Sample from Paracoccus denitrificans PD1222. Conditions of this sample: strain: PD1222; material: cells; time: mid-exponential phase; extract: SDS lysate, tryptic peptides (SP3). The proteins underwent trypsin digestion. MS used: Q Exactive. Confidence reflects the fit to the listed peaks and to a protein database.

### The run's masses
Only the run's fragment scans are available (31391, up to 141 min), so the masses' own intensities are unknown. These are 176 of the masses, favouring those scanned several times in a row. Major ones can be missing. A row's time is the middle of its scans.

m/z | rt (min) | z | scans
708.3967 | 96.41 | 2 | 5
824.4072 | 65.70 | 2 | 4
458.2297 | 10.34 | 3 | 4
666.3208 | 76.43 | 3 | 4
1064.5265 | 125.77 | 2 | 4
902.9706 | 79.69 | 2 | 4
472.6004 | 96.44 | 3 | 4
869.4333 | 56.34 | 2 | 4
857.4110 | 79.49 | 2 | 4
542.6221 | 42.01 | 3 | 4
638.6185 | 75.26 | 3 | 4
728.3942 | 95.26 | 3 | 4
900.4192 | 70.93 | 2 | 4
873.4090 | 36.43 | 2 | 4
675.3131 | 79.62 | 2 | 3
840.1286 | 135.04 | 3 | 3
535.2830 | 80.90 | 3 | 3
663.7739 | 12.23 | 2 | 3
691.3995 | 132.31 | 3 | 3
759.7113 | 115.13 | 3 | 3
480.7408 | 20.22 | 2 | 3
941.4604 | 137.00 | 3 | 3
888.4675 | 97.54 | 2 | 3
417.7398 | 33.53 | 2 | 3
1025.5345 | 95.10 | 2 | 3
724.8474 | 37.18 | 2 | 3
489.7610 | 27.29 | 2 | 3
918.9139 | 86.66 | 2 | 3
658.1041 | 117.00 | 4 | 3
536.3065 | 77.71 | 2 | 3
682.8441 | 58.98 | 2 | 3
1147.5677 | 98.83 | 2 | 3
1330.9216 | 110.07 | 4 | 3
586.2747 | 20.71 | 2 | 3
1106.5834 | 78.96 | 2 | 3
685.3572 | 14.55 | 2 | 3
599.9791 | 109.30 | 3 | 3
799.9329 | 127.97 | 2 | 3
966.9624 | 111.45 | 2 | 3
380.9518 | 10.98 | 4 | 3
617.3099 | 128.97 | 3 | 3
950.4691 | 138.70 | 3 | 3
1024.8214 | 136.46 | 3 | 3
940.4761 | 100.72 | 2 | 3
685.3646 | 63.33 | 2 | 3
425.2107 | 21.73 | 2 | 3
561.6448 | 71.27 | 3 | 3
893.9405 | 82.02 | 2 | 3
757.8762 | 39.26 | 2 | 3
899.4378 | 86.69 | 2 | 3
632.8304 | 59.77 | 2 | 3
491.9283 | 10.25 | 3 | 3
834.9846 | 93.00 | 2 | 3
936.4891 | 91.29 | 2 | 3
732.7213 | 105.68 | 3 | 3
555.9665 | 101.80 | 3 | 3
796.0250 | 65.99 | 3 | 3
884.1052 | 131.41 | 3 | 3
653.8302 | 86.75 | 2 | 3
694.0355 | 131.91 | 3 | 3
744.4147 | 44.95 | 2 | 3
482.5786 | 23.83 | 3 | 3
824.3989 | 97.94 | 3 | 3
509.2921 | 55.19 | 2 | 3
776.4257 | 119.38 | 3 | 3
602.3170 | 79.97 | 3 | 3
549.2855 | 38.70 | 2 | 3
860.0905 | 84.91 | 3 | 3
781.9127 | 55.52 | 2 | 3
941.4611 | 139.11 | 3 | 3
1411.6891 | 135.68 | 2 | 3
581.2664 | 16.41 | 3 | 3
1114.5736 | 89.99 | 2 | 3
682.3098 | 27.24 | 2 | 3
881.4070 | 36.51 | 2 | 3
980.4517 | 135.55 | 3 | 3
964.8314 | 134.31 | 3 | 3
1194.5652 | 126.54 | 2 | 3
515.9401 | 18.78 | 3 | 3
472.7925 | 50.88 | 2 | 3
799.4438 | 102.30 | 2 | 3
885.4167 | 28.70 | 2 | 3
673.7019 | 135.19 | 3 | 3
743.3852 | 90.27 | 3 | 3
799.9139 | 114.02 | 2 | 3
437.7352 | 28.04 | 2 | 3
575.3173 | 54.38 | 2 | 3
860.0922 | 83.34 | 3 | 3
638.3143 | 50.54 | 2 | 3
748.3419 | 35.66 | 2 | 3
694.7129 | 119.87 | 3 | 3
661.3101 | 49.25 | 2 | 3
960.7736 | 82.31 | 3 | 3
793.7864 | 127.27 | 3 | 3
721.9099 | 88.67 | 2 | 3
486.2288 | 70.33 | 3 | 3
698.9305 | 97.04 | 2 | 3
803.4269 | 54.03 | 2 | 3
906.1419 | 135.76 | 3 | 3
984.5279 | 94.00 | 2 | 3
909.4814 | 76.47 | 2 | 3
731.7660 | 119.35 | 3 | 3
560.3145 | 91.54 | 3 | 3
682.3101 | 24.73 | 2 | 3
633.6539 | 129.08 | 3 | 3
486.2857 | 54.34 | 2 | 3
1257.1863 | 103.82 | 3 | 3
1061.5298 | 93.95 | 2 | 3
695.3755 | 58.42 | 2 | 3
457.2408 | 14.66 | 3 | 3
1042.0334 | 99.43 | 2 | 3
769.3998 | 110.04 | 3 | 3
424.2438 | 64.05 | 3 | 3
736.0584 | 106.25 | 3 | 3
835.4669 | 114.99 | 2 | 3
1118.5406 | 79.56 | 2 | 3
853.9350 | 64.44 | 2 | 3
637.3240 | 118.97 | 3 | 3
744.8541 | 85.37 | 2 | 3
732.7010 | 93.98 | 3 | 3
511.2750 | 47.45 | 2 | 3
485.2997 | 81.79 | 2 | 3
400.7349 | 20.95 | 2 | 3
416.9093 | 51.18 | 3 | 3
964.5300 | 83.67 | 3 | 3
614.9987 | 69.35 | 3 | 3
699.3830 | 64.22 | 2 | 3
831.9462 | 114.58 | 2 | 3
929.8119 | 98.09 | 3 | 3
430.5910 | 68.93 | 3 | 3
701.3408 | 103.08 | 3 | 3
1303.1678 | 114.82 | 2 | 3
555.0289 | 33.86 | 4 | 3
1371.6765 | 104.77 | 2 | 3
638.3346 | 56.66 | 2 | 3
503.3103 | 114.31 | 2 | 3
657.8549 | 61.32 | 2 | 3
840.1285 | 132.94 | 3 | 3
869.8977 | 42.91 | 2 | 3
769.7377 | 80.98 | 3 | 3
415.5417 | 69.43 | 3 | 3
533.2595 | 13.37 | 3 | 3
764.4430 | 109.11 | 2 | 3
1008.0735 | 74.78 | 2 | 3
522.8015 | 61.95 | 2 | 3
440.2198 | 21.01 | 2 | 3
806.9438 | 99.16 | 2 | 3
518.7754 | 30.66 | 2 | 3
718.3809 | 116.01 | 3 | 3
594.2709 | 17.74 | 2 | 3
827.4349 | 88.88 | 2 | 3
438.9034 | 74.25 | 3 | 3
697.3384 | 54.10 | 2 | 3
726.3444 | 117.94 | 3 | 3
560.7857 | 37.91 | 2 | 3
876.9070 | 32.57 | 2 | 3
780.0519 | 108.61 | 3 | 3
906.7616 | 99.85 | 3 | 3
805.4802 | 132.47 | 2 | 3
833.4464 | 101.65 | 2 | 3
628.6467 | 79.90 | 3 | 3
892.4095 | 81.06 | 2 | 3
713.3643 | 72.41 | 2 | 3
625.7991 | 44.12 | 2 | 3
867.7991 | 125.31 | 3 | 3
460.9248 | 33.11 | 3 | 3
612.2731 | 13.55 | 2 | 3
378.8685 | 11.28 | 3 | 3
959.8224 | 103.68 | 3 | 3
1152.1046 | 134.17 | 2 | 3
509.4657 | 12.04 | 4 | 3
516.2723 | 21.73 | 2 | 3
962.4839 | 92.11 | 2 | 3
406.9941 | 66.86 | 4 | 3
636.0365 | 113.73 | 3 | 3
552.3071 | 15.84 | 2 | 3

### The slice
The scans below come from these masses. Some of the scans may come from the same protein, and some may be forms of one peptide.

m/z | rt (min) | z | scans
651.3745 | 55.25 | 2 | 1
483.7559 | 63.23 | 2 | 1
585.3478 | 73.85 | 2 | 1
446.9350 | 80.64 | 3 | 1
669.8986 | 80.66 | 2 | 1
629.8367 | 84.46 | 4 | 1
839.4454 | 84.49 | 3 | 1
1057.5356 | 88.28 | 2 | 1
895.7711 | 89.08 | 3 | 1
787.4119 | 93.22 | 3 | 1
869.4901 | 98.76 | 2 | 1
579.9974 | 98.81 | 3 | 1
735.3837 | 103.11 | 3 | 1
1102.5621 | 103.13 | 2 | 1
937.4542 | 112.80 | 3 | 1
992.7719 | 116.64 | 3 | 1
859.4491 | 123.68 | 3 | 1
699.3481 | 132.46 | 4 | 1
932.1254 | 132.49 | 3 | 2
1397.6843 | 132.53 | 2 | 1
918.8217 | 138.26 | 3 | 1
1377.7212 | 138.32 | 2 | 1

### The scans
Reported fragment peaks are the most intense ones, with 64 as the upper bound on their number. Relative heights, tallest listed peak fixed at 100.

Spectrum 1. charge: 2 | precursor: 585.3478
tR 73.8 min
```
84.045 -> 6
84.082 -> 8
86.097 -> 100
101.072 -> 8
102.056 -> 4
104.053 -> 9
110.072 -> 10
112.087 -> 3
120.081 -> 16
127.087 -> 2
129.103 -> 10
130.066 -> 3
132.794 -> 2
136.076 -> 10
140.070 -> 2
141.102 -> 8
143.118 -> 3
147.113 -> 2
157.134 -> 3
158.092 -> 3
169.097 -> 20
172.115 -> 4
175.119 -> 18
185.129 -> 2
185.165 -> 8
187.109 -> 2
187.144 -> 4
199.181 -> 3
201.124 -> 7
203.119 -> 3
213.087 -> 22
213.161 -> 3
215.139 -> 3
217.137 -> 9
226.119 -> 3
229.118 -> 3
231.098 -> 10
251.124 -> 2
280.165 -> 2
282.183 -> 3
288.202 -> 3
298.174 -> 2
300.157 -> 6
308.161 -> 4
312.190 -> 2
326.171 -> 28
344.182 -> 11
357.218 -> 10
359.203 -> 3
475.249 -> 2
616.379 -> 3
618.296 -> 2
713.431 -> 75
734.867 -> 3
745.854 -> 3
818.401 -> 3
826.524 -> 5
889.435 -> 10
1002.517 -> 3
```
Best match: ETLLPGAVLTR - almost certain
Protein: Protein nucleotidyltransferase YdiU (ydiU, A1B9D0)
Explained peaks: 84.045 = imm E-H2O; 86.097 = imm L/I; 102.056 = a1; 112.087 = imm R-NH3; 158.092 = y1-NH3; 175.119 = y1; 185.165 = VL-CO internal; 187.144 = TL-CO internal; 213.087 = b2-H2O; 213.161 = VL internal; 215.139 = TL internal; 226.119 = PGA internal; 231.098 = b2; 326.171 = b3-H2O; 344.182 = b3; 357.218 = y7++; 616.379 = y6; 713.431 = y7

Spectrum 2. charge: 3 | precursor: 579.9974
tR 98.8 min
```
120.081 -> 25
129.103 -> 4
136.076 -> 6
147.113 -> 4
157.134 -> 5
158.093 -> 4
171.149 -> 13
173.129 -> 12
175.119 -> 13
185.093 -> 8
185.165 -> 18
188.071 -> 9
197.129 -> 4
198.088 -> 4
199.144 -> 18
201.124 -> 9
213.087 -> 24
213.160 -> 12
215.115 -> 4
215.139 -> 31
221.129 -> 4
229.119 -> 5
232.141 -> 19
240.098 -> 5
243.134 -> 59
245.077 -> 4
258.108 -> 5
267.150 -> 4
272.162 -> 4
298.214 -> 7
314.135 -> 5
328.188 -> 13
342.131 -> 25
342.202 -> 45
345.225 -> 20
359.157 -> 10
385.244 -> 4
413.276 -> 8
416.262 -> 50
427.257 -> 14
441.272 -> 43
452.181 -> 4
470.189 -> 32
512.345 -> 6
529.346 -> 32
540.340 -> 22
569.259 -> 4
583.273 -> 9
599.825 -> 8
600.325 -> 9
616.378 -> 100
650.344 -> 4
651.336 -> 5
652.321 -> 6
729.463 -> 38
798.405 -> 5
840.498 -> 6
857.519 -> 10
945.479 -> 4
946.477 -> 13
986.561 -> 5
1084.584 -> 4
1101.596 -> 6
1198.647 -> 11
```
Best match: IEVVVPDEQLSLAIGR - almost certain
Protein: Transcription termination/antitermination protein NusA (nusA, A1B585)
Explained peaks: 158.093 = y1-NH3; 171.149 = VV-CO internal; 173.129 = LS-CO internal; 175.119 = y1; 185.093 = PD-CO internal; 197.129 = VP internal; 199.144 = VV internal; 201.124 = LS internal; 213.087 = PD internal; 215.115 = y2-NH3; 215.139 = a2; 229.119 = EV internal; 232.141 = y2; 240.098 = EQ-H2O internal; 243.134 = b2; 245.077 = DE internal; 258.108 = EQ internal; 272.162 = SLA internal; 298.214 = VVV internal; 328.188 = EVV internal; 342.131 = PDE internal; 342.202 = b3; 345.225 = y3; 385.244 = LSLA internal; 413.276 = a4; 416.262 = y4; 427.257 = EVVV internal; 441.272 = b4; 470.189 = PDEQ internal; 512.345 = a5; 529.346 = y5; 540.340 = b5; 583.273 = PDEQL internal; 599.825 = y11++; 600.325 = y11++ isotope; 616.378 = y6; 729.463 = y7; 840.498 = y8-NH3; 857.519 = y8; 986.561 = y9; 1101.596 = y10; 1198.647 = y11

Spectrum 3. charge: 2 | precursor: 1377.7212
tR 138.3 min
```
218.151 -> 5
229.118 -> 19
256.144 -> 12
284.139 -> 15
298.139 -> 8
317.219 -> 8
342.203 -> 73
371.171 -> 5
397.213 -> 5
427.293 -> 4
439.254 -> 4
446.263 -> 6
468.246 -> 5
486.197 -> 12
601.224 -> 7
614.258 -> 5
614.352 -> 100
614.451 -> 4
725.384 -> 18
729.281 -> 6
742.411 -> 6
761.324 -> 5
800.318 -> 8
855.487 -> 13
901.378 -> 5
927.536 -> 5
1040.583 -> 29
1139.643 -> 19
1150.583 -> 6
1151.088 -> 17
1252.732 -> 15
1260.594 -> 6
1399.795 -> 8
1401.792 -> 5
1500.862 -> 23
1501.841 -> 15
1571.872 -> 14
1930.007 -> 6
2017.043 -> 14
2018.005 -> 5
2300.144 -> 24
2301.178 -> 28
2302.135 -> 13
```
Best match: IDIIPWSDDQATFLVNALQPAEVAK - almost certain
Protein: Transcription termination/antitermination protein NusA (nusA, A1B585)
Explained peaks: 218.151 = y2; 229.118 = b2; 256.144 = PW-CO internal; 284.139 = PW internal; 298.139 = PAE internal; 317.219 = y3; 342.203 = b3; 371.171 = PWS internal; 439.254 = DIIP internal; 446.263 = y4; 468.246 = PAEVA internal; 486.197 = PWSD internal; 601.224 = PWSDD internal; 614.352 = y6; 725.384 = y7-NH3; 729.281 = PWSDDQ internal; 742.411 = y7; 855.487 = y8; 1040.583 = y10; 1139.643 = y11; 1150.583 = y21++; 1252.732 = y12; 1399.795 = y13; 1500.862 = y14; 1571.872 = y15; 1930.007 = y18; 2017.043 = y19; 2300.144 = y21

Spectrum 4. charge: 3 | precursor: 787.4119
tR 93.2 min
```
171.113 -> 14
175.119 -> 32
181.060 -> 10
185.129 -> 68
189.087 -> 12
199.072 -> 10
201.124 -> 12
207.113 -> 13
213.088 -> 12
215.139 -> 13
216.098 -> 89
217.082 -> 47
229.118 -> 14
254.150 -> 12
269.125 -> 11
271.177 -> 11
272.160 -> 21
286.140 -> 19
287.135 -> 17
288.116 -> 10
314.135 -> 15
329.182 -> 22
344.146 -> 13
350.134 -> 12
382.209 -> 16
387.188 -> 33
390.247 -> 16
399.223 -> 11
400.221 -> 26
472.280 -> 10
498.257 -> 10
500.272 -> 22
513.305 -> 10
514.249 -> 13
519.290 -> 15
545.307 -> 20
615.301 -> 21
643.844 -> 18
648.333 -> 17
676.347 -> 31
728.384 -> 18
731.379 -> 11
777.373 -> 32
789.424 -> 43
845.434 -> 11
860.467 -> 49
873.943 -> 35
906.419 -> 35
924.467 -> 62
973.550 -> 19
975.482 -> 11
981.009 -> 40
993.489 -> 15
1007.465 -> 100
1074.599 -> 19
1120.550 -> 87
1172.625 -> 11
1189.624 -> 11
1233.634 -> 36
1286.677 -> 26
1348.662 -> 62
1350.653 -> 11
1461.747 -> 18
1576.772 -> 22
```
Best match: LASQLTGLDIDILTEEEESKR - almost certain
Protein: Transcription termination/antitermination protein NusA (nusA, A1B585)
Explained peaks: 171.113 = GL internal; 175.119 = y1; 185.129 = b2; 189.087 = ES-CO internal; 199.072 = ES-H2O internal; 201.124 = LD-CO internal; 215.139 = LT internal; 216.098 = SQ internal; 217.082 = ES internal; 229.118 = LD internal; 254.150 = b3-H2O; 269.125 = ASQ-H2O internal; 272.160 = b3; 286.140 = GLD internal; 287.135 = ASQ internal; 329.182 = SQL internal; 344.146 = DID internal; 382.209 = b4-H2O; 387.188 = TGLD internal; 390.247 = y3; 399.223 = GLDI internal; 400.221 = b4; 513.305 = b5; 519.290 = y4; 648.333 = y5; 731.379 = y12++; 777.373 = y6; 845.434 = y14++; 873.943 = y15++; 906.419 = y7; 924.467 = y16++; 981.009 = y17++; 1007.465 = y8; 1120.550 = y9; 1233.634 = y10; 1348.662 = y11; 1461.747 = y12; 1576.772 = y13

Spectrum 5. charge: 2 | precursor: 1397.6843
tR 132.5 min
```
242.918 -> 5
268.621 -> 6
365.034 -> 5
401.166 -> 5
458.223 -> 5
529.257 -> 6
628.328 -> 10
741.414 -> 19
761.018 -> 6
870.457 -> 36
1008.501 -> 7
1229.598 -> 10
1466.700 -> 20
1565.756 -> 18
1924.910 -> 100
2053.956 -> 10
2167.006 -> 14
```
Best match: VKDDGILEPFDVSLEEAQTMVMTAR - highly likely
Protein: Transcription termination/antitermination protein NusA (nusA, A1B585)
Explained peaks: 401.166 = DDGI internal; 458.223 = b4; 628.328 = b6; 741.414 = b7; 870.457 = b8; 1008.501 = y9; 1229.598 = b11; 1466.700 = y13; 1565.756 = y14; 1924.910 = y17; 2053.956 = y18; 2167.006 = y19

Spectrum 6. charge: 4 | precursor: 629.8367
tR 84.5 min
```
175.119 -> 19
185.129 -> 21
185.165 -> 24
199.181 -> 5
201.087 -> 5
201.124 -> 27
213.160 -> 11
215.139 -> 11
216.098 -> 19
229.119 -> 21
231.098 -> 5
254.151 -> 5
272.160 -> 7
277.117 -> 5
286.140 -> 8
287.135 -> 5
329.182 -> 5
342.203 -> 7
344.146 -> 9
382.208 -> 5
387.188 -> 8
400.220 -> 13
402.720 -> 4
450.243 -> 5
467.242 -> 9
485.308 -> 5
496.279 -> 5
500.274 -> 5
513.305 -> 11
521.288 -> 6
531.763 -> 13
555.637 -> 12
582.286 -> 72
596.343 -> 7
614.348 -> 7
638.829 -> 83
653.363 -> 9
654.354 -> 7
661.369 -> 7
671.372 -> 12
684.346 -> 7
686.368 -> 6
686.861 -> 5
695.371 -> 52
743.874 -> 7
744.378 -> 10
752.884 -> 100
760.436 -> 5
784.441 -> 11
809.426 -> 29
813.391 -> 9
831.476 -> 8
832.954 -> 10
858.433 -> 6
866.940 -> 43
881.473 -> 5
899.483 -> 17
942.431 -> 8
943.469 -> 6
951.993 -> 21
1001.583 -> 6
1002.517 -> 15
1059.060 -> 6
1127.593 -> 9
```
Compared with scan 4, the neutral mass is about 156.10 Da heavier. Recurring here: that scan's b2, b3, b4, b5 and y1. Moved by the same mass, divided by the ion's charge: that scan's y12++ to 809.426 (y13++ here), y15++ to 951.993 (y16++ here), y16++ to 1002.517 (y17++ here), y17++ to 1059.060 (y18++ here).
Best match: LASQLTGLDIDILTEEEESKRR - almost certain
Protein: Transcription termination/antitermination protein NusA (nusA, A1B585)
Explained peaks: 175.119 = y1; 185.129 = b2; 201.124 = LD-CO internal; 215.139 = LT internal; 216.098 = SQ internal; 229.119 = LD internal; 231.098 = TE internal; 254.151 = b3-H2O; 272.160 = b3; 286.140 = GLD internal; 287.135 = ASQ internal; 329.182 = SQL internal; 342.203 = LDI internal; 344.146 = DID internal; 382.208 = b4-H2O; 387.188 = TGLD internal; 400.220 = b4; 402.720 = y6++; 467.242 = y7++; 485.308 = a5; 496.279 = b5-NH3; 513.305 = b5; 531.763 = y8++; 582.286 = y9++; 596.343 = b6-H2O; 614.348 = b6; 638.829 = y10++; 653.363 = b7-H2O; 671.372 = b7; 686.368 = y11-H2O++; 686.861 = y11-NH3++; 695.371 = y11++; 743.874 = y12-H2O++; 744.378 = y12-NH3++; 752.884 = y12++; 809.426 = y13++; 858.433 = y14-NH3++; 866.940 = y14++; 881.473 = b9-H2O; 899.483 = b9; 951.993 = y16++; 1002.517 = y17++; 1059.060 = y18++; 1127.593 = b11

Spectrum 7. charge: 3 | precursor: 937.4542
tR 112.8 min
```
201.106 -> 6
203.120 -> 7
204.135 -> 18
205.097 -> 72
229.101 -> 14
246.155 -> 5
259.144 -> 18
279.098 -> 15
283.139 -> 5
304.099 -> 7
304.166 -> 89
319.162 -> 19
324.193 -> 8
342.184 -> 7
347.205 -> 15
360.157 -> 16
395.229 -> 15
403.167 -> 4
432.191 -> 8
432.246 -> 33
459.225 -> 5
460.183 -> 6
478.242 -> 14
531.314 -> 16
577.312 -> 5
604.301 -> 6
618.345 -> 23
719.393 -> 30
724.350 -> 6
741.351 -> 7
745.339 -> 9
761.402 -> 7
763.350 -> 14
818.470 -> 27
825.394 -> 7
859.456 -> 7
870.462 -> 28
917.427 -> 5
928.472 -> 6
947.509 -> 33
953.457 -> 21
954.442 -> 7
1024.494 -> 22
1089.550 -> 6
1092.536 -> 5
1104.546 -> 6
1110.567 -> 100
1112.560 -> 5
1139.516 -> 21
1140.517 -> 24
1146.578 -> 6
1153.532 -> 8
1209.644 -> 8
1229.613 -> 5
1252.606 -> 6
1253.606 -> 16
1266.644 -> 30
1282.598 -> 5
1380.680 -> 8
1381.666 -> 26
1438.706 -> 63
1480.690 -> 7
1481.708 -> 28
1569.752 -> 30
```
Relative to scan 5, this peptide measures about 15.99 Da heavier. Recurring here: that scan's b8 and b11. Shifted by that mass: scan 5's y9 to 1024.494.
Best match: VKDDGILEPFDVSLEEAQTM[Oxidation]VMTAR - highly likely
Protein: Transcription termination/antitermination protein NusA (nusA, A1B585)
Explained peaks: 246.155 = y2; 347.205 = y3; 478.242 = y4; 577.312 = y5; 724.350 = y6; 761.402 = y7-CH4SO; 825.394 = y7; 870.462 = b8; 953.457 = y8; 1024.494 = y9; 1153.532 = y10; 1229.613 = b11; 1282.598 = y11
Probably co-isolated: GFVMGDGVYEVTSVLDGK, charge 2, m/z 936.96; its peaks: 204.135 = y2; 205.097 = b2; 304.166 = b3; 319.162 = y3; 432.246 = y4; 531.314 = y5; 618.345 = y6; 719.393 = y7; 763.350 = b8; 818.470 = y8; 947.509 = y9; 1110.567 = y10; 1209.644 = y11; 1438.706 = y14; 1569.752 = y15

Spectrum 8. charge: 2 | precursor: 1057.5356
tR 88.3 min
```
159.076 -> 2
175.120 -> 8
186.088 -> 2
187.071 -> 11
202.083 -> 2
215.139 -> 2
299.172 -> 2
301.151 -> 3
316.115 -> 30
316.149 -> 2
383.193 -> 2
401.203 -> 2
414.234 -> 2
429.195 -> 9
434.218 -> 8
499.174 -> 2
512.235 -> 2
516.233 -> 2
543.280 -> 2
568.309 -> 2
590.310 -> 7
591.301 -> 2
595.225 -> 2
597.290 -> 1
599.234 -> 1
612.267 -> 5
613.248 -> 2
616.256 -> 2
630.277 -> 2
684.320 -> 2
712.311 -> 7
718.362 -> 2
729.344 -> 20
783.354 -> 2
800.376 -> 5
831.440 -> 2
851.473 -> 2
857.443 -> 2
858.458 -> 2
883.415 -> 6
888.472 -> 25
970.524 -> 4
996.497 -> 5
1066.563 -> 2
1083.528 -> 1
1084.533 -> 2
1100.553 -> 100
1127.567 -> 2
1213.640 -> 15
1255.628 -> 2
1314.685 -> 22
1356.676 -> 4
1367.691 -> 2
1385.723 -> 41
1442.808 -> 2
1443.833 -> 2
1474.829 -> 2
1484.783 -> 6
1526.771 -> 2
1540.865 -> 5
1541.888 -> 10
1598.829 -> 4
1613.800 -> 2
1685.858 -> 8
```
Best match: DAEISNVATLPDGLQGVC[Carbamidomethyl]VR - almost certain
Protein: Uncharacterized protein (Pden_0393, A1AZ13)
Explained peaks: 159.076 = a2; 175.120 = y1; 186.088 = QG internal; 187.071 = b2; 202.083 = SN internal; 215.139 = TL internal; 299.172 = GLQ internal; 301.151 = SNV internal; 316.115 = b3; 383.193 = LPDG internal; 401.203 = a4; 414.234 = ISNV internal; 429.195 = b4; 434.218 = y3; 516.233 = b5; 590.310 = y5; 612.267 = b6-H2O; 613.248 = b6-NH3; 630.277 = b6; 712.311 = b7-NH3; 718.362 = y6; 729.344 = b7; 783.354 = b8-NH3; 800.376 = b8; 831.440 = y7; 883.415 = b9-H2O; 888.472 = y8; 996.497 = b10-H2O; 1083.528 = y10-NH3; 1084.533 = y10-NH3 isotope; 1100.553 = y10; 1213.640 = y11; 1314.685 = y12; 1367.691 = y13-H2O; 1385.723 = y13; 1484.783 = y14; 1598.829 = y15; 1685.858 = y16

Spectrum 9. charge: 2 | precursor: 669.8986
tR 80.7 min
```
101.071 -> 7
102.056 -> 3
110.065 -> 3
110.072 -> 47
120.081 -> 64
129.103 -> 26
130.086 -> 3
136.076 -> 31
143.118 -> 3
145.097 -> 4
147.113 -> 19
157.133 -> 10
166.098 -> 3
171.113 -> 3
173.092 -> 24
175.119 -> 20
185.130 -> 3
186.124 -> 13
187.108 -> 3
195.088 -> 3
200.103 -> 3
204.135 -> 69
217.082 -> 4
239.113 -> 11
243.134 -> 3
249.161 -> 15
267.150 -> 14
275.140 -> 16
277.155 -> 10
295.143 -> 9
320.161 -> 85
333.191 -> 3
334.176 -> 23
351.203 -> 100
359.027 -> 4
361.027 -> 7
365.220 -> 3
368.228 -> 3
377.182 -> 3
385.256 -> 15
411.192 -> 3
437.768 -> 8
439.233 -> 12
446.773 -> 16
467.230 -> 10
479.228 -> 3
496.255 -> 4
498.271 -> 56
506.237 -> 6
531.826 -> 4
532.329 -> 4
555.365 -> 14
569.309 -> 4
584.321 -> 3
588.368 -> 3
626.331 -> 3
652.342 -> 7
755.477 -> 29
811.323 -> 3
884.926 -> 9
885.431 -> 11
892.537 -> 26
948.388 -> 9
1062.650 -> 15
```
Best match: YLGLHSIGIPIR - almost certain
Protein: Uncharacterized protein (Pden_0393, A1AZ13)
Explained peaks: 110.072 = imm H; 136.076 = imm Y; 175.119 = y1; 249.161 = a2; 277.155 = b2; 334.176 = b3; 368.228 = y3-NH3; 385.256 = y3; 437.768 = y8-H2O++; 446.773 = y8++; 531.826 = y10++; 532.329 = y10++ isotope; 555.365 = y5; 584.321 = b5; 588.368 = y11++; 755.477 = y7; 892.537 = y8; 1062.650 = y10

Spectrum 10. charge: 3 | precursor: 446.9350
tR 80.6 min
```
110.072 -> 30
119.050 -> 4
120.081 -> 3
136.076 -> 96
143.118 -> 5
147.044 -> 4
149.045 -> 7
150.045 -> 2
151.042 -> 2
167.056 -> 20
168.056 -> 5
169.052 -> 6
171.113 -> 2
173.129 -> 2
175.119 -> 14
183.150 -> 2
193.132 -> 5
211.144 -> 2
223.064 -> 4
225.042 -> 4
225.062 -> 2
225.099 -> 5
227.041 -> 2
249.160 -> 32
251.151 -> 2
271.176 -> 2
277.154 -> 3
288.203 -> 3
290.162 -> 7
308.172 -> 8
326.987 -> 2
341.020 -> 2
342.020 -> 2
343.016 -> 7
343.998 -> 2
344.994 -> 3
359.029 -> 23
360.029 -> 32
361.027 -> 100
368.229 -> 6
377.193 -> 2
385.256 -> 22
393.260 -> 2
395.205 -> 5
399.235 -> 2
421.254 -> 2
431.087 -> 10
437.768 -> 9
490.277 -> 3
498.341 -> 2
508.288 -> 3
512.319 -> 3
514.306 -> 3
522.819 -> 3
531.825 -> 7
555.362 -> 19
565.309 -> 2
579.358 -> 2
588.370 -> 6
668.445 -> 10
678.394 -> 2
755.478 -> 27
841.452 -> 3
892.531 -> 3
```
The same neutral mass as scan 9, at another charge and at about the same time. Shared peaks include that scan's b2, y1, y3, y5, y7, y8, y10++ and y11++.
Best match: YLGLHSIGIPIR - almost certain
Protein: Uncharacterized protein (Pden_0393, A1AZ13)
Explained peaks: 110.072 = imm H; 136.076 = imm Y; 143.118 = LG-CO internal; 171.113 = LG internal; 175.119 = y1; 183.150 = IP-CO internal; 193.132 = y3++; 211.144 = IP internal; 225.099 = HS internal; 249.160 = a2; 251.151 = LH internal; 271.176 = y2-NH3; 277.154 = b2; 288.203 = y2; 308.172 = GLH internal; 368.229 = y3-NH3; 385.256 = y3; 395.205 = GLHS internal; 421.254 = LGLH internal; 437.768 = y8-H2O++; 498.341 = y4; 522.819 = y10-H2O++; 531.825 = y10++; 555.362 = y5; 579.358 = y11-H2O++; 588.370 = y11++; 668.445 = y6; 755.478 = y7; 841.452 = b8; 892.531 = y8

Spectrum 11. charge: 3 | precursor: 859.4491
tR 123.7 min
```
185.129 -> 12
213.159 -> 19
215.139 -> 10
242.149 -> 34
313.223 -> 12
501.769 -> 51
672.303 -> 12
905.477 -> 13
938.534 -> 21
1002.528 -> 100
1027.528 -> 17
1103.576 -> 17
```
Best match: ALGVEDSLIEFEGLTPQM[Oxidation]VEALAK - highly likely
Protein: Transcription termination/antitermination protein NusA (nusA, A1B585)
Explained peaks: 185.129 = b2; 215.139 = LT internal; 242.149 = b3; 313.223 = y3-H2O; 501.769 = y9++; 672.303 = PQM[Oxidation]VEA internal; 905.477 = y8; 938.534 = y9-CH4SO; 1002.528 = y9; 1027.528 = b10; 1103.576 = y10

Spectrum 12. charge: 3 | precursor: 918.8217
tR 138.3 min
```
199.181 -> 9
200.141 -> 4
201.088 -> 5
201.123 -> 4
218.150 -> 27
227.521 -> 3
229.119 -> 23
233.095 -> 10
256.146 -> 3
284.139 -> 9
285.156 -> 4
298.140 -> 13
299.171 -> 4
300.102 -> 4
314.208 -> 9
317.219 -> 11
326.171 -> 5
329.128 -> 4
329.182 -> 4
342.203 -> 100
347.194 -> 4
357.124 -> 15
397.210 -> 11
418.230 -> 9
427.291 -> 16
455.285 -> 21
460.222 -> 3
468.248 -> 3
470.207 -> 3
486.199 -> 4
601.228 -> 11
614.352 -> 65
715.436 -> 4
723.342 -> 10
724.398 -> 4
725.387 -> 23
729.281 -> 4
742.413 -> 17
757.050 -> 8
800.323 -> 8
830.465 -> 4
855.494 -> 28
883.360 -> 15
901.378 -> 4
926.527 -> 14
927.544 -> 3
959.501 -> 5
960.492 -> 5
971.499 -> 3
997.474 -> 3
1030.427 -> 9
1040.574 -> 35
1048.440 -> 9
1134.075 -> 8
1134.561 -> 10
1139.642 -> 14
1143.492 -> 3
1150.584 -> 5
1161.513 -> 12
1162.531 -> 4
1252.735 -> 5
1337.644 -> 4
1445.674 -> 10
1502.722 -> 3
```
Same neutral mass as scan 3, at another charge and at about the same time. Recurring here: scan 3's y3, y6, y7, y8, y10, y11, y12 and y21++.
Best match: IDIIPWSDDQATFLVNALQPAEVAK - highly likely
Protein: Transcription termination/antitermination protein NusA (nusA, A1B585)
Explained peaks: 200.141 = y2-H2O; 201.088 = AE internal; 201.123 = a2; 218.150 = y2; 229.119 = b2; 256.146 = PW-CO internal; 284.139 = PW internal; 285.156 = VNA internal; 298.140 = PAE internal; 299.171 = NAL internal; 314.208 = a3; 317.219 = y3; 342.203 = b3; 397.210 = PAEV internal; 427.291 = a4; 455.285 = b4; 468.248 = PAEVA internal; 486.199 = PWSD internal; 601.228 = PWSDD internal; 614.352 = y6; 724.398 = y7-H2O; 725.387 = y7-NH3; 729.281 = PWSDDQ internal; 742.413 = y7; 855.494 = y8; 926.527 = y9; 1040.574 = y10; 1139.642 = y11; 1150.584 = y21++; 1252.735 = y12; 1337.644 = b12-H2O; 1502.722 = b13

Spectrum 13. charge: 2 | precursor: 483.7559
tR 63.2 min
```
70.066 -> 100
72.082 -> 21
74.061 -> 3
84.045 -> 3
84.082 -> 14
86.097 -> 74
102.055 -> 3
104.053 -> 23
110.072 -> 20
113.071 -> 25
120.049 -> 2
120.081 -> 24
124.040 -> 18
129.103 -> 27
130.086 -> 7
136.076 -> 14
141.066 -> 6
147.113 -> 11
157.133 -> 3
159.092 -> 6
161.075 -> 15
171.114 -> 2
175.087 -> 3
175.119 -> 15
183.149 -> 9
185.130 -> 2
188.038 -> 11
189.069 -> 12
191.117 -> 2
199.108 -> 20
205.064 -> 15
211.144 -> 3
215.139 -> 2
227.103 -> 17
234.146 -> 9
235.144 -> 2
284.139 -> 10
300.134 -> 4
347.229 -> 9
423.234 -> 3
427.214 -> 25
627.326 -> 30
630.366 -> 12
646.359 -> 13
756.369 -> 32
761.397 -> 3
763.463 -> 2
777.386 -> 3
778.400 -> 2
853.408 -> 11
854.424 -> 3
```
Best match: LPEGFFTR - almost certain
Protein: Protein nucleotidyltransferase YdiU (ydiU, A1B9D0)
Explained peaks: 70.066 = imm P; 74.061 = imm T; 84.045 = imm E-H2O; 86.097 = imm L/I; 102.055 = imm E; 120.081 = imm F; 175.119 = y1; 183.149 = a2; 199.108 = PE-CO internal; 211.144 = b2; 227.103 = PE internal; 423.234 = y3; 427.214 = y7++; 627.326 = y5; 756.369 = y6

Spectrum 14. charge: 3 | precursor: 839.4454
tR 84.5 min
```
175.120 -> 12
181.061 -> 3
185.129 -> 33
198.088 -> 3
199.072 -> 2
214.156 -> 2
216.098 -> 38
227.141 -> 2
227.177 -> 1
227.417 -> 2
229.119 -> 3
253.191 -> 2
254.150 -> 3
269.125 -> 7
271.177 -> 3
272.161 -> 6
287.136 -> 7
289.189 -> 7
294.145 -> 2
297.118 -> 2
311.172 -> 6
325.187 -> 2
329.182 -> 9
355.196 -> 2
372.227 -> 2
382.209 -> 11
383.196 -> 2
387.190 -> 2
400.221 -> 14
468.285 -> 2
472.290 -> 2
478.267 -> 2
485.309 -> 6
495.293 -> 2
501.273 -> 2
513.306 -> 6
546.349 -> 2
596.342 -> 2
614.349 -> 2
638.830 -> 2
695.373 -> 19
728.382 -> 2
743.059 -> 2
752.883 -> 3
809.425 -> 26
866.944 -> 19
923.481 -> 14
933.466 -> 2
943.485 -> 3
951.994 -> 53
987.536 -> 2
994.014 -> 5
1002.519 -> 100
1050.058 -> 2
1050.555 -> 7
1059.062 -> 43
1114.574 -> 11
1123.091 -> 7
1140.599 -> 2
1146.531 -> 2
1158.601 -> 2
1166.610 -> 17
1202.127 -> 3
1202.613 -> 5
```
The same neutral mass as scan 6, in a different charge state and at about the same time. Shared peaks include scan 6's y10++, y11++, y12++, y13++, y14++, y16++, y17++ and y18++.
Best match: LASQLTGLDIDILTEEEESKRR - almost certain
Protein: Transcription termination/antitermination protein NusA (nusA, A1B585)
Explained peaks: 175.120 = y1; 185.129 = b2; 198.088 = SQ-H2O internal; 216.098 = SQ internal; 227.177 = IL internal; 229.119 = LD internal; 254.150 = b3-H2O; 269.125 = ASQ-H2O internal; 272.161 = b3; 287.136 = ASQ internal; 311.172 = SQL-H2O internal; 329.182 = SQL internal; 372.227 = a4; 382.209 = b4-H2O; 383.196 = b4-NH3; 387.190 = TGLD internal; 400.221 = b4; 485.309 = a5; 495.293 = b5-H2O; 513.306 = b5; 546.349 = y4; 596.342 = b6-H2O; 614.349 = b6; 638.830 = y10++; 695.373 = y11++; 752.883 = y12++; 809.425 = y13++; 866.944 = y14++; 923.481 = y15++; 943.485 = y16-NH3++; 951.994 = y16++; 994.014 = y17-NH3++; 1002.519 = y17++; 1050.058 = y18-H2O++; 1050.555 = y18-NH3++; 1059.062 = y18++; 1114.574 = y19-NH3++; 1123.091 = y19++; 1146.531 = y9-NH3; 1166.610 = y20++; 1202.127 = y21++

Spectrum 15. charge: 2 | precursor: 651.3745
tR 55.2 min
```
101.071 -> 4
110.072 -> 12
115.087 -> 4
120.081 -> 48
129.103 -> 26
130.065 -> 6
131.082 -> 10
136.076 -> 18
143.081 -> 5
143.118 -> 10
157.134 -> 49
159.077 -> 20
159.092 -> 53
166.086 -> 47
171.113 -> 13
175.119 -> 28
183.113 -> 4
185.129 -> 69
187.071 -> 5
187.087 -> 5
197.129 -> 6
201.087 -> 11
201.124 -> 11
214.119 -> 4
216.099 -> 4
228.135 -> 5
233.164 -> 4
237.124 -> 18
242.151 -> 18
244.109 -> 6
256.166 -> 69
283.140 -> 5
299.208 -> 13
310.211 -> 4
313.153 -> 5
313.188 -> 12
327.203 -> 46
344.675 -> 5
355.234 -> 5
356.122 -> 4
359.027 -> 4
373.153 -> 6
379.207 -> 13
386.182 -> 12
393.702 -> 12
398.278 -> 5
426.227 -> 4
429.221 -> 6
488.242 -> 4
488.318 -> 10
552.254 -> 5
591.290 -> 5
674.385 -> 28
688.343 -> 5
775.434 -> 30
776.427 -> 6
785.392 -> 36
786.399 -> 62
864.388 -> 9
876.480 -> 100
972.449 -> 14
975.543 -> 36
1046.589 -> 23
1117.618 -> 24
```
Best match: ALAAVTTGETVIR - almost certain
Protein: Protein nucleotidyltransferase YdiU (ydiU, A1B9D0)
Explained peaks: 131.082 = TG-CO internal; 143.118 = AV-CO internal; 157.134 = a2; 159.077 = TG internal; 171.113 = AV internal; 175.119 = y1; 183.113 = VT-H2O internal; 185.129 = b2; 187.071 = GE internal; 201.124 = VT internal; 242.151 = AAV internal; 256.166 = b3; 299.208 = a4; 327.203 = b4; 355.234 = LAAV internal; 488.318 = y4; 674.385 = y6; 775.434 = y7; 876.480 = y8; 975.543 = y9; 1046.589 = y10; 1117.618 = y11
Probably co-isolated: AAWGEPPPDGFR, charge 2, m/z 650.31; its peaks: 143.081 = b2; 379.207 = y3; 386.182 = b4; 591.290 = y5; 688.343 = y6; 785.392 = y7

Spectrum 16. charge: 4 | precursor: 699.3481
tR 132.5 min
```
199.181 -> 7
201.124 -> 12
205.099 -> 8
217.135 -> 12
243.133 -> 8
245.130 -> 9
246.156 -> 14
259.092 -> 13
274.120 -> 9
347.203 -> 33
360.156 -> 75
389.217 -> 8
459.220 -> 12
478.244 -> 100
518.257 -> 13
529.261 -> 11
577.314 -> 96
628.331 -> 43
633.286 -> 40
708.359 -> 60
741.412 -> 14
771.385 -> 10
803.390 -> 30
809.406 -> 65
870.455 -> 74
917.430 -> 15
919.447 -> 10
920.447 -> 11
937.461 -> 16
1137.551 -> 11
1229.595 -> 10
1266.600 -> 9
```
Same neutral mass as scan 5, at another charge and at about the same time. Shared peaks include that scan's b6, b7, b8 and b11.
Best match: VKDDGILEPFDVSLEEAQTMVMTAR - almost certain
Protein: Transcription termination/antitermination protein NusA (nusA, A1B585)
Explained peaks: 201.124 = SL internal; 217.135 = PF-CO internal; 243.133 = LE internal; 245.130 = PF internal; 246.156 = y2; 259.092 = EE internal; 347.203 = y3; 360.156 = PFD internal; 478.244 = y4; 577.314 = y5; 628.331 = b6; 708.359 = y6; 741.412 = b7; 809.406 = y7; 870.455 = b8; 919.447 = y8-H2O; 920.447 = y8-NH3; 937.461 = y8; 1137.551 = y10; 1229.595 = b11; 1266.600 = y11

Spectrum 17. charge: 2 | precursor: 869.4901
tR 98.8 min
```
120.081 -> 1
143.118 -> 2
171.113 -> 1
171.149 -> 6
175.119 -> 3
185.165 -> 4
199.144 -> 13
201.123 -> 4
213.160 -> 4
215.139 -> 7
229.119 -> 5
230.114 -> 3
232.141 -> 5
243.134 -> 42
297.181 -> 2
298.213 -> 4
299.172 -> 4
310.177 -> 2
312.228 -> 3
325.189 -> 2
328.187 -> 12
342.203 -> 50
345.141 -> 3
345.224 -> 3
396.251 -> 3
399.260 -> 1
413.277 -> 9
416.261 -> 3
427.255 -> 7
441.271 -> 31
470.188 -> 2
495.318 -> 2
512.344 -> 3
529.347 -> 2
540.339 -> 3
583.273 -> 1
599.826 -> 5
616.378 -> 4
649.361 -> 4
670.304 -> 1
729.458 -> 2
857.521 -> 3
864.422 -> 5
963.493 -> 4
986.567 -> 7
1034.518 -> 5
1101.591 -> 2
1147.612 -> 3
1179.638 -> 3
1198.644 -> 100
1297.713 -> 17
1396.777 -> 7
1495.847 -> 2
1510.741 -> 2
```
The same neutral mass as scan 2, at another charge and at about the same time. Recurring here: that scan's y5, y6, y7, y8, y9, y10, y11 and y11++.
Best match: IEVVVPDEQLSLAIGR - almost certain
Protein: Transcription termination/antitermination protein NusA (nusA, A1B585)
Explained peaks: 143.118 = IG-CO internal; 171.113 = IG internal; 171.149 = VV-CO internal; 175.119 = y1; 199.144 = VV internal; 201.123 = LS internal; 215.139 = a2; 229.119 = EV internal; 232.141 = y2; 243.134 = b2; 298.213 = VVV internal; 310.177 = EVV-H2O internal; 328.187 = EVV internal; 342.203 = b3; 345.224 = y3; 413.277 = a4; 416.261 = y4; 427.255 = EVVV internal; 441.271 = b4; 470.188 = PDEQ internal; 512.344 = a5; 529.347 = y5; 540.339 = b5; 583.273 = PDEQL internal; 599.826 = y11++; 616.378 = y6; 649.361 = y12++; 670.304 = PDEQLS internal; 729.458 = y7; 857.521 = y8; 986.567 = y9; 1101.591 = y10; 1198.644 = y11; 1297.713 = y12; 1396.777 = y13; 1495.847 = y14

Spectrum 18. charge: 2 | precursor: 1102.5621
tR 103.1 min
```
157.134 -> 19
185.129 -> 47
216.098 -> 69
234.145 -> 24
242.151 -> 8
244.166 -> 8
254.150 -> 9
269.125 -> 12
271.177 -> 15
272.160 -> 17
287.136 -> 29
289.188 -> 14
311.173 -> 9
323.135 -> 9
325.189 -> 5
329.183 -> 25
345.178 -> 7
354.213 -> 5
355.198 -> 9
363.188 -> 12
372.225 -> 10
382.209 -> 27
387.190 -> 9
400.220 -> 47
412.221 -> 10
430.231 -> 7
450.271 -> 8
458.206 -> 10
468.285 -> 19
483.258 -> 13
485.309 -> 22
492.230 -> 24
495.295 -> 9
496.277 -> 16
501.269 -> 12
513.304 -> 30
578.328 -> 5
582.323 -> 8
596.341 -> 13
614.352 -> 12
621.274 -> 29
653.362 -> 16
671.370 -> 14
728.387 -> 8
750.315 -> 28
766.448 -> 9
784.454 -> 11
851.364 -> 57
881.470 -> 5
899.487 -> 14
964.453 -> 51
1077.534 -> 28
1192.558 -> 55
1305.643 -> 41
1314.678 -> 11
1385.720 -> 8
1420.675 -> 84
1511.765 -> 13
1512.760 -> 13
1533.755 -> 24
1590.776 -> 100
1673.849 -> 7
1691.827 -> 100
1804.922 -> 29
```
Relative to scan 4, this peptide measures about 156.10 Da lighter. Recurring here: that scan's b2, b3, b4 and b5. Moved by the same mass: scan 4's y3 to 234.145 (y2 here), y4 to 363.188 (y3 here), y5 to 492.230 (y4 here), y6 to 621.274 (y5 here), y7 to 750.315 (y6 here).
Best match: LASQLTGLDIDILTEEEESK - almost certain
Protein: Transcription termination/antitermination protein NusA (nusA, A1B585)
Explained peaks: 157.134 = a2; 185.129 = b2; 216.098 = SQ internal; 234.145 = y2; 242.151 = QL internal; 244.166 = a3; 254.150 = b3-H2O; 269.125 = ASQ-H2O internal; 272.160 = b3; 287.136 = ASQ internal; 311.173 = SQL-H2O internal; 329.183 = SQL internal; 345.178 = y3-H2O; 363.188 = y3; 372.225 = a4; 382.209 = b4-H2O; 387.190 = TGLD internal; 400.220 = b4; 430.231 = SQLT internal; 485.309 = a5; 492.230 = y4; 495.295 = b5-H2O; 496.277 = b5-NH3; 513.304 = b5; 596.341 = b6-H2O; 614.352 = b6; 621.274 = y5; 653.362 = b7-H2O; 671.370 = b7; 750.315 = y6; 766.448 = b8-H2O; 784.454 = b8; 851.364 = y7; 881.470 = b9-H2O; 899.487 = b9; 964.453 = y8; 1077.534 = y9; 1192.558 = y10; 1305.643 = y11; 1420.675 = y12; 1533.755 = y13; 1590.776 = y14; 1691.827 = y15; 1804.922 = y16

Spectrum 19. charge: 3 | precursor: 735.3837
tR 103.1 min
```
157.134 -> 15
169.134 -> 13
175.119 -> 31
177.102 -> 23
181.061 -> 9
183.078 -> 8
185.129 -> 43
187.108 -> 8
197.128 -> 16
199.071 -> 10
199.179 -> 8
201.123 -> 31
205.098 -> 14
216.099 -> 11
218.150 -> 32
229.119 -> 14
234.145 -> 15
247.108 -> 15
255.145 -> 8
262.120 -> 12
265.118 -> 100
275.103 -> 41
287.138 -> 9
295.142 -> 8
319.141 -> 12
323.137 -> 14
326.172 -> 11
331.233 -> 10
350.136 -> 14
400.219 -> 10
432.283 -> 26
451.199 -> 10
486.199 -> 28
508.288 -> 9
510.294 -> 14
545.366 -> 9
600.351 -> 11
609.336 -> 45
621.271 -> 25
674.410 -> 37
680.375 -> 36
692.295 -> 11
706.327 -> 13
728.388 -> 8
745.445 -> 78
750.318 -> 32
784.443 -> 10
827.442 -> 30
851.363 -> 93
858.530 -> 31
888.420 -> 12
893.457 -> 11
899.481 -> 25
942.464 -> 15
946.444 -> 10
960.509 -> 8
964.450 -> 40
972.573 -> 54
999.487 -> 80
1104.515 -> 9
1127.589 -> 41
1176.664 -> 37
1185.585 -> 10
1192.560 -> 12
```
The same neutral mass as scan 18, at another charge and at about the same time. Recurring here: scan 18's b4, b9, y2, y5, y6, y7, y8 and y10.
Best match: LASQLTGLDIDILTEEEESK - highly likely
Protein: Transcription termination/antitermination protein NusA (nusA, A1B585)
Explained peaks: 157.134 = a2; 185.129 = b2; 234.145 = y2; 400.219 = b4; 621.271 = y5; 750.318 = y6; 851.363 = y7; 899.481 = b9; 946.444 = y8-H2O; 964.450 = y8; 1127.589 = b11; 1192.560 = y10

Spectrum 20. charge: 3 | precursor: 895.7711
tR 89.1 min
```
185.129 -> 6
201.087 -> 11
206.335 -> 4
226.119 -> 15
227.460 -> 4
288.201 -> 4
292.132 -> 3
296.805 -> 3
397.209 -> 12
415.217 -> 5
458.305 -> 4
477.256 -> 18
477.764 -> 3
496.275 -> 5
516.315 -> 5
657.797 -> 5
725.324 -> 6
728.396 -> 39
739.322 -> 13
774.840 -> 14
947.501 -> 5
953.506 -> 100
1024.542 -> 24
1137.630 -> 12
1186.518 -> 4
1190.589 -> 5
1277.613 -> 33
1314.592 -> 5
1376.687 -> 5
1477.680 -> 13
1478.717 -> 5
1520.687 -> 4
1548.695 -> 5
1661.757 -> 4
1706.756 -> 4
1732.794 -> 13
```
Best match: APFEDRPEWEGYALAPQPDEIVR - highly likely
Protein: Protein nucleotidyltransferase YdiU (ydiU, A1B9D0)
Explained peaks: 185.129 = AL internal; 226.119 = PQ internal; 292.132 = GYA internal; 477.256 = y8++; 516.315 = y4; 657.797 = b11++; 728.396 = y6; 739.322 = b12++; 774.840 = b13++; 953.506 = y8; 1024.542 = y9; 1137.630 = y10; 1314.592 = b11; 1520.687 = a13; 1548.695 = b13; 1661.757 = b14; 1732.794 = b15
Probably co-isolated: AEITVSDQEMTQAVLR, charge 2, m/z 895.95; its peaks: 201.087 = b2; 288.201 = y2; 415.217 = b4; 947.501 = y8; 1190.589 = y10; 1277.613 = y11; 1376.687 = y12

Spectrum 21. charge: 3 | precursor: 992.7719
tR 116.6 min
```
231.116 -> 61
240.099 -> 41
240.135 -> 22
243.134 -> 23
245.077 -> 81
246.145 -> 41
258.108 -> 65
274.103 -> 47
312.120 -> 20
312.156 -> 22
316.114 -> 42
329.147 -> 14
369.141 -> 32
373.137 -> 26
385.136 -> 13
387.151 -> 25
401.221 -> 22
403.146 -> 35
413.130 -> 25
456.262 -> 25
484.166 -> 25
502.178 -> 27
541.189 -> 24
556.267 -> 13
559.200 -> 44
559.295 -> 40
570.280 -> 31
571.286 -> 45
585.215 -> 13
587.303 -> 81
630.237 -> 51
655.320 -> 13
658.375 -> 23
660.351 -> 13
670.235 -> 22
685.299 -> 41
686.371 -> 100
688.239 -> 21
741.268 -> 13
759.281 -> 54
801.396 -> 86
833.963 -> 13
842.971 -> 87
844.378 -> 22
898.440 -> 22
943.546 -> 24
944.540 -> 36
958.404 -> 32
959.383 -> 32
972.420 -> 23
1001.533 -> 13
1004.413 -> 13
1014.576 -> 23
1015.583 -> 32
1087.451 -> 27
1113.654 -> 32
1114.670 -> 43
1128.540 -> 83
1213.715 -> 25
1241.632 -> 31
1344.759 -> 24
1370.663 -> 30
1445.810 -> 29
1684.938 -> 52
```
Best match: VMLGWVDPTELESADEAEAEGDEQEAGV - highly likely
Protein: Transcription termination/antitermination protein NusA (nusA, A1B585)
Explained peaks: 231.116 = b2; 240.099 = AEG-H2O internal; 246.145 = y3; 258.108 = AEG internal; 274.103 = SAD internal; 312.156 = VDP internal; 316.114 = ADE internal; 329.147 = QEA internal; 369.141 = EQE-H2O internal; 373.137 = DEQ internal; 387.151 = EQE internal; 401.221 = b4; 403.146 = ESAD internal; 456.262 = LGWV internal; 502.178 = DEQE internal; 570.280 = PTELE internal; 587.303 = b5; 658.375 = a6; 686.371 = b6; 801.396 = b7; 898.440 = b8; 1004.413 = y10; 1128.540 = b10; 1241.632 = b11; 1370.663 = b12

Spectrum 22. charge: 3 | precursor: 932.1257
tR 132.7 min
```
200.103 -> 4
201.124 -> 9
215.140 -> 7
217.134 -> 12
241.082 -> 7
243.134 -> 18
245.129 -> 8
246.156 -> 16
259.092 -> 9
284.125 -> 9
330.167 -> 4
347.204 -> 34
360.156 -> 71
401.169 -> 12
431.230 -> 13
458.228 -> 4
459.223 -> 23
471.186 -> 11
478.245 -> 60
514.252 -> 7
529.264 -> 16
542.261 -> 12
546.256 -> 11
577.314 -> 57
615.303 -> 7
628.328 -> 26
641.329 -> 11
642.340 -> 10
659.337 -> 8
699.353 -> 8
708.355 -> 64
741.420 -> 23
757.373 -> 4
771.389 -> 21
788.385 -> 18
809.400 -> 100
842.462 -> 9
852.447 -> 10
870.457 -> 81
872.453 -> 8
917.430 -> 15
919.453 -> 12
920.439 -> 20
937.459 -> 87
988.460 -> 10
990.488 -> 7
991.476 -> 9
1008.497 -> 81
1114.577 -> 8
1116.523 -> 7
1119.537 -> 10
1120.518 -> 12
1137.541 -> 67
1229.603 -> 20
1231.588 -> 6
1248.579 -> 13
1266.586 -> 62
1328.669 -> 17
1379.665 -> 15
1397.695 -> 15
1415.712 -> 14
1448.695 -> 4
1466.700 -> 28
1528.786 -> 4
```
Same neutral mass as scan 5, at another charge and at about the same time. Recurring here: that scan's b4, b6, b7, b8, b11, y9 and y13.
Best match: VKDDGILEPFDVSLEEAQTMVMTAR - almost certain
Protein: Transcription termination/antitermination protein NusA (nusA, A1B585)
Explained peaks: 200.103 = AQ internal; 201.124 = SL internal; 215.140 = LE-CO internal; 217.134 = PF-CO internal; 241.082 = EE-H2O internal; 243.134 = LE internal; 245.129 = PF internal; 246.156 = y2; 259.092 = EE internal; 330.167 = SLE internal; 347.204 = y3; 360.156 = PFD internal; 401.169 = DDGI internal; 458.228 = b4; 459.223 = PFDV internal; 478.245 = y4; 546.256 = PFDVS internal; 577.314 = y5; 615.303 = b11++; 628.328 = b6; 659.337 = PFDVSL internal; 699.353 = b13-H2O++; 708.355 = y6; 741.420 = b7; 809.400 = y7; 842.462 = a8; 852.447 = b8-H2O; 870.457 = b8; 919.453 = y8-H2O; 920.439 = y8-NH3; 937.459 = y8; 990.488 = y9-H2O; 991.476 = y9-NH3; 1008.497 = y9; 1114.577 = b10; 1119.537 = y10-H2O; 1120.518 = y10-NH3; 1137.541 = y10; 1229.603 = b11; 1248.579 = y11-H2O; 1266.586 = y11; 1328.669 = b12; 1379.665 = y12; 1397.695 = b13-H2O; 1415.712 = b13; 1448.695 = y13-H2O; 1466.700 = y13; 1528.786 = b14

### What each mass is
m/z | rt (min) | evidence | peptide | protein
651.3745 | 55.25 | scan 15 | ALAAVTTGETVIR | ydiU
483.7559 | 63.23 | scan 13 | LPEGFFTR | ydiU
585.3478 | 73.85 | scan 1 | ETLLPGAVLTR | ydiU
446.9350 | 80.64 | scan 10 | YLGLHSIGIPIR | Uncharacterized protein (A1AZ13)
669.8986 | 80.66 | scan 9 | YLGLHSIGIPIR | Uncharacterized protein (A1AZ13)
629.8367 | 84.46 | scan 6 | LASQLTGLDIDILTEEEESKRR | nusA
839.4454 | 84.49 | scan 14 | LASQLTGLDIDILTEEEESKRR | nusA
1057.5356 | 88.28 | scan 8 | DAEISNVATLPDGLQGVC[Carbamidomethyl]VR | Uncharacterized protein (A1AZ13)
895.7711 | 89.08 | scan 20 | APFEDRPEWEGYALAPQPDEIVR | ydiU
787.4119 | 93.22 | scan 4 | LASQLTGLDIDILTEEEESKR | nusA
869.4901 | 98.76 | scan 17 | IEVVVPDEQLSLAIGR | nusA
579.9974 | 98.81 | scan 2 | IEVVVPDEQLSLAIGR | nusA
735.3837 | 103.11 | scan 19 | LASQLTGLDIDILTEEEESK | nusA
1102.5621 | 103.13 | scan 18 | LASQLTGLDIDILTEEEESK | nusA
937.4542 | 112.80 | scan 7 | VKDDGILEPFDVSLEEAQTM[Oxidation]VMTAR | nusA
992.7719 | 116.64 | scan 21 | VMLGWVDPTELESADEAEAEGDEQEAGV | nusA
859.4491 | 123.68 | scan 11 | ALGVEDSLIEFEGLTPQM[Oxidation]VEALAK | nusA
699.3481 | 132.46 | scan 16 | VKDDGILEPFDVSLEEAQTMVMTAR | nusA
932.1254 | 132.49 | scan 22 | VKDDGILEPFDVSLEEAQTMVMTAR | nusA
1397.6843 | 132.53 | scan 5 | VKDDGILEPFDVSLEEAQTMVMTAR | nusA
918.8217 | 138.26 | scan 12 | IDIIPWSDDQATFLVNALQPAEVAK | nusA
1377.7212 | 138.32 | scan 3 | IDIIPWSDDQATFLVNALQPAEVAK | nusA

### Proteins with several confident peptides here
- Scans 1, 13, 15 and 20: 4 peptides of Protein nucleotidyltransferase YdiU (ydiU, A1B9D0). These scans cover residues 11-18, 148-171 and 443-465 of its 471 residues.
- Scans 2, 3, 4, 5, 6, 7, 11, 12, 14, 16, 17, 18, 19, 21 and 22: 8 peptides of Transcription termination/antitermination protein NusA (nusA, A1B585). These scans cover residues 299-323, 333-348, 355-376, 455-478 and 507-559 of its 559 residues.
- Scans 8, 9 and 10: 2 peptides of Uncharacterized protein (Pden_0393, A1AZ13). These scans cover residues 87-106 and 116-127 of its 160 residues.